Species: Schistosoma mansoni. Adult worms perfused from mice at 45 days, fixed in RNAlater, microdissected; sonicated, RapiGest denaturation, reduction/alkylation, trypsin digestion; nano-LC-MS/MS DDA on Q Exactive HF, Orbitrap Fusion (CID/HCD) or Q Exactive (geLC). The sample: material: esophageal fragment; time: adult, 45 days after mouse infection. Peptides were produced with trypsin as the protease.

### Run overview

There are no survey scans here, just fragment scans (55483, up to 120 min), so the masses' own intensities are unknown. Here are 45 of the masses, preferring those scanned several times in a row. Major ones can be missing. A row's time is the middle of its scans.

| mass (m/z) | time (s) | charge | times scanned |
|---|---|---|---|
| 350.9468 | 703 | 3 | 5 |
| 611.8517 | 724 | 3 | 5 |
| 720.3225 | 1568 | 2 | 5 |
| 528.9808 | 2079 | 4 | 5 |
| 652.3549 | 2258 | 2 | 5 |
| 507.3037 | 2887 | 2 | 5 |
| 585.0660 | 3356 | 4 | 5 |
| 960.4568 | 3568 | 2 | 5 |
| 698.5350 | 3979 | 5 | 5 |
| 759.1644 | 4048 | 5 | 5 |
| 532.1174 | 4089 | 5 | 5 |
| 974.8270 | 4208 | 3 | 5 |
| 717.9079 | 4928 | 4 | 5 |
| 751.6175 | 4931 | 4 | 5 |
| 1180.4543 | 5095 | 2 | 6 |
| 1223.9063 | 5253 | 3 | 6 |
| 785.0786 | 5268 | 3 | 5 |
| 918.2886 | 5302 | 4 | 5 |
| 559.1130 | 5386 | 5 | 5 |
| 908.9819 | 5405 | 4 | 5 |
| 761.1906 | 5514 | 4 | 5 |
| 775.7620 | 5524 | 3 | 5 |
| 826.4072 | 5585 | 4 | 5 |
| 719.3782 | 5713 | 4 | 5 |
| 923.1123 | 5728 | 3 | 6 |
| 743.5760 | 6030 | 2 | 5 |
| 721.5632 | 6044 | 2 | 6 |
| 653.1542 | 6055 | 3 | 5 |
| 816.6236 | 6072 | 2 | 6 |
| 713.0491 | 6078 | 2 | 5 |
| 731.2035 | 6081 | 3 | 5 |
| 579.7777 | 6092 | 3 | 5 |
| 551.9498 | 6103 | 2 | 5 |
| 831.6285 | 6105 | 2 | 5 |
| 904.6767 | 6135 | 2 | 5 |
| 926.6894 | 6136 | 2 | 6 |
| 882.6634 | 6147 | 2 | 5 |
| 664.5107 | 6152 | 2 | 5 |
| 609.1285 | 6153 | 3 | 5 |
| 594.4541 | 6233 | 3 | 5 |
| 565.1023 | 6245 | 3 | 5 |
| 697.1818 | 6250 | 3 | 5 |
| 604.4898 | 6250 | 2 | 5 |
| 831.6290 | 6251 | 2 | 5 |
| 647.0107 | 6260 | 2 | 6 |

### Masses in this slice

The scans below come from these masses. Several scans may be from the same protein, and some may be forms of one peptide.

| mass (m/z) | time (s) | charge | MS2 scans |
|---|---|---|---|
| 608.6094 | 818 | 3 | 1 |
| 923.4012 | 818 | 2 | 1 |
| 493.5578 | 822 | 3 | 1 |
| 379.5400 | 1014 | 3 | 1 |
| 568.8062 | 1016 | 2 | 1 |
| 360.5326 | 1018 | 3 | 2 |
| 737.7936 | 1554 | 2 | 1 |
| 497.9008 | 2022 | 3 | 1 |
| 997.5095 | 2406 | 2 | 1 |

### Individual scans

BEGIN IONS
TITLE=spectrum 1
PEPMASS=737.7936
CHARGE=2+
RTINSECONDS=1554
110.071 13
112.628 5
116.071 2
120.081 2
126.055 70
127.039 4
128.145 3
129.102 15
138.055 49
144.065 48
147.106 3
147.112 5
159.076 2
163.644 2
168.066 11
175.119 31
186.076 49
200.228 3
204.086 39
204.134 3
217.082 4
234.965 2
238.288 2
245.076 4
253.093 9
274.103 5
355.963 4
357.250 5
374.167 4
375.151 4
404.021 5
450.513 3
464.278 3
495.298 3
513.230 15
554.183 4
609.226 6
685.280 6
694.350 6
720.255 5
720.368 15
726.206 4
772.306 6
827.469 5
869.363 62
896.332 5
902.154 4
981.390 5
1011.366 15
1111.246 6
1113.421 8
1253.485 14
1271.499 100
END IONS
Candidate sequences:
1. ASDEPSGDHDEL with O-linked sugar of composition HexNAc1 (+203.079 Da); the site is not settled: strong, 90%
Protein: Calreticulin (Q06814)
Matched peaks:
y4 513.230
y6 685.280
y7 772.306
y8 869.363
y10 1113.421
b2 159.076
b3 274.103
b9 896.332
b10 1011.366
oxonium HexNAc fragment 138.055
oxonium HexNAc fragment 144.065
oxonium HexNAc-2H2O 168.066
oxonium HexNAc-H2O 186.076
oxonium HexNAc 204.086
Y0 1271.499
int DE-CO 217.082
int DE 245.076
int DH 253.093
int PSGDHD 609.226
Imm-H 110.071

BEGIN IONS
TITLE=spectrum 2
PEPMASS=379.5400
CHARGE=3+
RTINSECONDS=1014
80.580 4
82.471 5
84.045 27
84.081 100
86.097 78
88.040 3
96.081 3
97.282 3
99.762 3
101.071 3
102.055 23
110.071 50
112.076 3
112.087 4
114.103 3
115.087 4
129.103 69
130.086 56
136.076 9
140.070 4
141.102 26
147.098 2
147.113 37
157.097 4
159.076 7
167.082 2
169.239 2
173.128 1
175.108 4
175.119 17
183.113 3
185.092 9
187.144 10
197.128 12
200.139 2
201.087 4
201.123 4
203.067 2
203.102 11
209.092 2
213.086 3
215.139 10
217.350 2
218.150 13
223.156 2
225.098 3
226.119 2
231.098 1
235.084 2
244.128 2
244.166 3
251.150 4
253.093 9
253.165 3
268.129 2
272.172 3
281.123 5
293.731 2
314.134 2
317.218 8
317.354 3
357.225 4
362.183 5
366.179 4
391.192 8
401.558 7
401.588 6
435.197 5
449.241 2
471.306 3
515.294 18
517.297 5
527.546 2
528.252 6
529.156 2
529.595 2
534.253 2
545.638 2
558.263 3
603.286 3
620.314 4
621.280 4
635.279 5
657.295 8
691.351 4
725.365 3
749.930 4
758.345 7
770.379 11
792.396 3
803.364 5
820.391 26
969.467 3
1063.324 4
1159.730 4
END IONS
Candidate sequences:
1. K[+57.0215]RYDAEVAK: weak, 45%
2. [+57.0215]-KRYDAEVAK: very weak, 20%
3. KRYD[+57.0215]AEVAK: very weak, 10%
The peaks do not settle the modification site.
Protein: Calreticulin (Q06814), if the peptide is right
Matched peaks (best match):
y1 147.113
y2 218.150
y3 317.218
y5 517.297
b4 620.314
b5 691.351
b6 820.391
y1-H2O 129.103
y1-NH3 130.086
y2-H2O 200.139
y2-NH3 201.123
b4-NH3 603.286
b6-NH3 803.364
a6 792.396
Imm-E-H2O 84.045
Imm-K-NH3 84.081
Imm-D 88.040
Imm-E 102.055
Imm-R-NH3 112.087
Imm-Y 136.076

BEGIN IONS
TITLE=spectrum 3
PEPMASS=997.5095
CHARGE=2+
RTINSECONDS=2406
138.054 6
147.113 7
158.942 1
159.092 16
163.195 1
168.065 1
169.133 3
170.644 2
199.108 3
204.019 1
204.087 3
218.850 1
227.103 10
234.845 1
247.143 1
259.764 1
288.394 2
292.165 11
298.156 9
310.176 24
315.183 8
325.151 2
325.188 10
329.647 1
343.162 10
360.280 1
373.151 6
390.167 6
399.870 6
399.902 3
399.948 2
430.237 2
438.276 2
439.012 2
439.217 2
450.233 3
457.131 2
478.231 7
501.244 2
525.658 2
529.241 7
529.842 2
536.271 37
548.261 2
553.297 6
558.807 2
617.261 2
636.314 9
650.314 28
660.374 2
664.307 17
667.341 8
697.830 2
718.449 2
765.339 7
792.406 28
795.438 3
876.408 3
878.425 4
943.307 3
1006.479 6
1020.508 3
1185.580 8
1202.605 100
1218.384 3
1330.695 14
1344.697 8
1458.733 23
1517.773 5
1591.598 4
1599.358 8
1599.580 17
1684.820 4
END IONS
Candidate sequences:
1. YKGEWKPVQIDNPEYK: very strong, 99%
Protein: Calreticulin (Q06814)
Matched peaks:
y1 147.113
y2 310.176
y3 439.217
y4 536.271
y5 650.314
y6 765.339
y7 878.425
y8 1006.479
y10 1202.605
y11 1330.695
b2 292.165
b4 478.231
b5 664.307
b6 792.406
b11 1344.697
b12 1458.733
b14 1684.820
y10-NH3 1185.580
a4 450.233
a5 636.314
int PE-CO 199.108
int PE 227.103
int WK 315.183
int PVQ 325.188
int IDN 343.162
int GEW 373.151
int PEY 390.167
int KGEW 501.244
int PVQID 553.297
int PVQIDN 667.341
Imm-W 159.092

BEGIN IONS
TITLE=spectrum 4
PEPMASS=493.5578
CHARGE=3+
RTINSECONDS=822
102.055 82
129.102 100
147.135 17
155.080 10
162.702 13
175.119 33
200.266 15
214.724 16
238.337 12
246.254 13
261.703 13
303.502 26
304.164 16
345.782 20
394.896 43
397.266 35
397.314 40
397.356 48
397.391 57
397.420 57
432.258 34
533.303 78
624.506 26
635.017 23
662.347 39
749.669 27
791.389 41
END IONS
Candidate sequences:
1. DDKEEAEETKER: very strong, 99%
Protein: Calreticulin (Q06814)
Matched peaks:
y1 175.119
y2 304.164
y3 432.258
y4 533.303
y5 662.347
y6 791.389
Imm-E 102.055

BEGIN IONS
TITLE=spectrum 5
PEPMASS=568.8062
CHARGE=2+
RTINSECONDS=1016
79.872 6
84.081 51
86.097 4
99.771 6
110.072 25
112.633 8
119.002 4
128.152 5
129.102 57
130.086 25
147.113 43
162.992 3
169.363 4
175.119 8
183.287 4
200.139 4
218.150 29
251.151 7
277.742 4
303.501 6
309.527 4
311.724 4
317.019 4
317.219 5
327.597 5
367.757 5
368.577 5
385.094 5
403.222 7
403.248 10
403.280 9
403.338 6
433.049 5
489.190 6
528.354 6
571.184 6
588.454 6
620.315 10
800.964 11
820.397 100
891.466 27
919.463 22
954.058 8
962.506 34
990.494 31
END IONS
Candidate sequences:
1. [+57.0215]-KRYDAEVAK: weak, 55%
2. K[+57.0215]RYDAEVAK: very weak, 15%
The peaks do not settle the modification site.
Protein: Calreticulin (Q06814), if the peptide is right
Matched peaks (best match):
y1 147.113
y2 218.150
y3 317.219
b4 620.315
b6 820.397
b7 919.463
b8 990.494
y1-H2O 129.102
y1-NH3 130.086
y2-H2O 200.139
a7 891.466
a8 962.506
Imm-K-NH3 84.081

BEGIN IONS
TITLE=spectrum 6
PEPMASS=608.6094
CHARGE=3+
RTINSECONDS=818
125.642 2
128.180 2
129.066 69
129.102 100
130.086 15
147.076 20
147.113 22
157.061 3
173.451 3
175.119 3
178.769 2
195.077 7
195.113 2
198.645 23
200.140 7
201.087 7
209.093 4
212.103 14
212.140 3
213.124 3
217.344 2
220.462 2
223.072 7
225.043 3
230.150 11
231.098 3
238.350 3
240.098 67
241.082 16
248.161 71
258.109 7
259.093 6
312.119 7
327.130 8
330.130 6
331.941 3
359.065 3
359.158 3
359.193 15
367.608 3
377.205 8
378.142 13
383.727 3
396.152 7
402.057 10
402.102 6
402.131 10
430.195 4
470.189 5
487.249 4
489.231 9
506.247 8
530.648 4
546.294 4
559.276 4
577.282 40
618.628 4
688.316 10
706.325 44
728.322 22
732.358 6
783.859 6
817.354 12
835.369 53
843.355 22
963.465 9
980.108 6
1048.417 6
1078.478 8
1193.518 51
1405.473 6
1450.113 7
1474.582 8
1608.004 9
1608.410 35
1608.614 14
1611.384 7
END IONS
Candidate sequences:
1. EQSSAKDDKEEAEETK: very strong, 99%
Protein: Calreticulin (Q06814)
Matched peaks:
y1 147.113
y2 248.161
y3 377.205
y4 506.247
y5 577.282
y6 706.325
y7 835.369
y8 963.465
y10 1193.518
y14^2 783.859
b2 258.109
y1-H2O 129.102
y1-NH3 130.086
y2-H2O 230.150
y3-H2O 359.193
y5-H2O 559.276
y6-H2O 688.316
y7-H2O 817.354
b2-H2O 240.098
b2-NH3 241.082
b3-H2O 327.130
b7-H2O 728.322
b8-H2O 843.355
int AK 200.140
int EA 201.087
int ET 231.098
int EE 259.093
int EEA-H2O 312.119
int EEA 330.130
int KDD 359.158
int AKDD 430.195
int KDDK 487.249

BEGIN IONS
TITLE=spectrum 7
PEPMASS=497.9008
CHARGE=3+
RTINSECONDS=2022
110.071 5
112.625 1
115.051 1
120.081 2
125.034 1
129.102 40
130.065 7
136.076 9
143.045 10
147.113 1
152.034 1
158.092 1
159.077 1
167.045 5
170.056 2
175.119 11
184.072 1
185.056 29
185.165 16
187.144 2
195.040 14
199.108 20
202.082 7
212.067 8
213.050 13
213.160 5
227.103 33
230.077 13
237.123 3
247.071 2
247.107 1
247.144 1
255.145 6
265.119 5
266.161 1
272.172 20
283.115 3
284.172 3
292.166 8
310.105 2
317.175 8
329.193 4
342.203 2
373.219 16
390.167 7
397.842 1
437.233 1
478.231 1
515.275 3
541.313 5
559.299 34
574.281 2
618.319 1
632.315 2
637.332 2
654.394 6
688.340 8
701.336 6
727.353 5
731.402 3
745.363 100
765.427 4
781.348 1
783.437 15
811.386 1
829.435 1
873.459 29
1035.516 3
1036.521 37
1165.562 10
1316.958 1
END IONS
Candidate sequences:
1. DNPEYKGEWTPR: very strong, 99%
Protein: Calreticulin (Q06814)
Matched peaks:
y1 175.119
y2 272.172
y3 373.219
y4 559.299
y5 688.340
y6 745.363
y7 873.459
y7^2 437.233
y8 1036.521
y9 1165.562
b2 230.077
y1-NH3 158.092
y2-NH3 255.145
y6-H2O 727.353
y9-H2O^2 574.281
b2-H2O 212.067
b2-NH3 213.050
b3-NH3 310.105
a2 202.082
int TP 199.108
int PE 227.103
int YK 292.166
int PEY 390.167
int EYKG 478.231
Imm-Y 136.076

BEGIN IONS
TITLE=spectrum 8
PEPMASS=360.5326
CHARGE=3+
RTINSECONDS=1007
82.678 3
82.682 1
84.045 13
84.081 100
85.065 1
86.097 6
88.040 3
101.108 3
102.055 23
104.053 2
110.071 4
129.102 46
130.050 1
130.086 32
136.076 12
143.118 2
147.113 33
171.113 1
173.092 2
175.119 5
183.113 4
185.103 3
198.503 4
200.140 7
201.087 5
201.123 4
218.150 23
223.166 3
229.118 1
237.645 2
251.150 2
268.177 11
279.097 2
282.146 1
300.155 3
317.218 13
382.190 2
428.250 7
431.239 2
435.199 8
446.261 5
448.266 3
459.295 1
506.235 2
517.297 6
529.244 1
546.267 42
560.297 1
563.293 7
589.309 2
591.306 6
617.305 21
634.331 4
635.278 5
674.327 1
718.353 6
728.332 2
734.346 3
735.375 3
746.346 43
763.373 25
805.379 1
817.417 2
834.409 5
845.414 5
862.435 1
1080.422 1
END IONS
Candidate sequences:
1. KRYDAEVAK: very strong, 99%
Protein: Calreticulin (Q06814)
Matched peaks:
y1 147.113
y2 218.150
y3 317.218
y4 446.261
y5 517.297
b3 448.266
b4 563.293
b5 634.331
b6 763.373
b6^2 382.190
b7 862.435
y1-H2O 129.102
y1-NH3 130.086
y2-H2O 200.140
y2-NH3 201.123
y4-H2O 428.250
b2-NH3 268.177
b3-NH3 431.239
b4-NH3 546.267
b5-NH3 617.305
b6-NH3 746.346
b7-NH3 845.414
a1 101.108
a6 735.375
int VA-CO 143.118
int VA 171.113
int AE-CO 173.092
int AE 201.087
int EV 229.118
int YD 279.097
int AEV-H2O 282.146
int AEV 300.155
int RYD 435.199
int RYDA 506.235
Imm-E-H2O 84.045
Imm-K-NH3 84.081
Imm-D 88.040
Imm-E 102.055
Imm-Y 136.076

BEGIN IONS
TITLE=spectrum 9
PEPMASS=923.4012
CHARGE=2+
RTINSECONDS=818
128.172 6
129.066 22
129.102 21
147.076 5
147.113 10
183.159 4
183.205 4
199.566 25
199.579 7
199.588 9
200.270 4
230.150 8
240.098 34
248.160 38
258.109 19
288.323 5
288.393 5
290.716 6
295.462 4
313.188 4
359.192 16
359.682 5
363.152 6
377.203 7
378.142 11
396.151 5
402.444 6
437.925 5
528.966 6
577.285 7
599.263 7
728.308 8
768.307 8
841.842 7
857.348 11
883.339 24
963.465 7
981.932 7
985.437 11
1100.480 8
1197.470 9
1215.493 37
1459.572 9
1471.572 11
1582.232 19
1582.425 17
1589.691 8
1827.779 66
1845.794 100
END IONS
Against scan 6, the neutral mass is about 21.98 Da heavier. The peaks in common include that scan's b2, y1, y2, y3 and y5. Shifted by that mass: scan 6's y6 to 728.308, y7 to 857.348, y8 to 985.437, y10 to 1215.493.
Candidate sequences:
1. EQSSAKDDKEEAEETK with a sodium ion in place of a proton (+21.982 Da) (unlocalised): strong, 90%
Protein: Calreticulin (Q06814)
Matched peaks:
y1 147.113
y2 248.160
y3 377.203
y5 577.285
y6 728.308
y7 857.348
y8 985.437
y9 1100.480
y10 1215.493
b2 258.109
y1-H2O 129.102
y2-H2O 230.150
y3-H2O 359.192
b2-H2O 240.098
b15-NH3^2 841.842
precursor 1845.794

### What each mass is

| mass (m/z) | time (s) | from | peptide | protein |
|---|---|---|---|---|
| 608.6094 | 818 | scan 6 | EQSSAKDDKEEAEETK | Calreticulin (Q06814) |
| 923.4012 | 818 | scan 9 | EQSSAKDDKEEAEETK, carrying a sodium ion in place of a proton (+21.982 Da) at an undetermined site | Calreticulin (Q06814) |
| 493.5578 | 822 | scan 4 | DDKEEAEETKER | Calreticulin (Q06814) |
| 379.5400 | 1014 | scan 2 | K[+57.0215]RYDAEVAK (only a guess) | Calreticulin (Q06814), if the peptide is right |
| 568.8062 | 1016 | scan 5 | [+57.0215]-KRYDAEVAK (uncertain) | Calreticulin (Q06814), if the peptide is right |
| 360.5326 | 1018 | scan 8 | KRYDAEVAK | Calreticulin (Q06814) |
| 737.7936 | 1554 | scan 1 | ASDEPSGDHDEL with O-linked sugar of composition HexNAc1 (+203.079 Da) (unlocalised) | Calreticulin (Q06814) |
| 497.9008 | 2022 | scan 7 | DNPEYKGEWTPR | Calreticulin (Q06814) |
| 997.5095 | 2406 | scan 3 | YKGEWKPVQIDNPEYK | Calreticulin (Q06814) |

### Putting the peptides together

- Scans 1, 3, 4, 6, 7, 8 and 9: 6 peptides of Calreticulin (Q06814). These scans cover residues 265-276, 283-298, 347-373 and 382-393 of its 393 residues. Scans 2 and 5 may belong here too.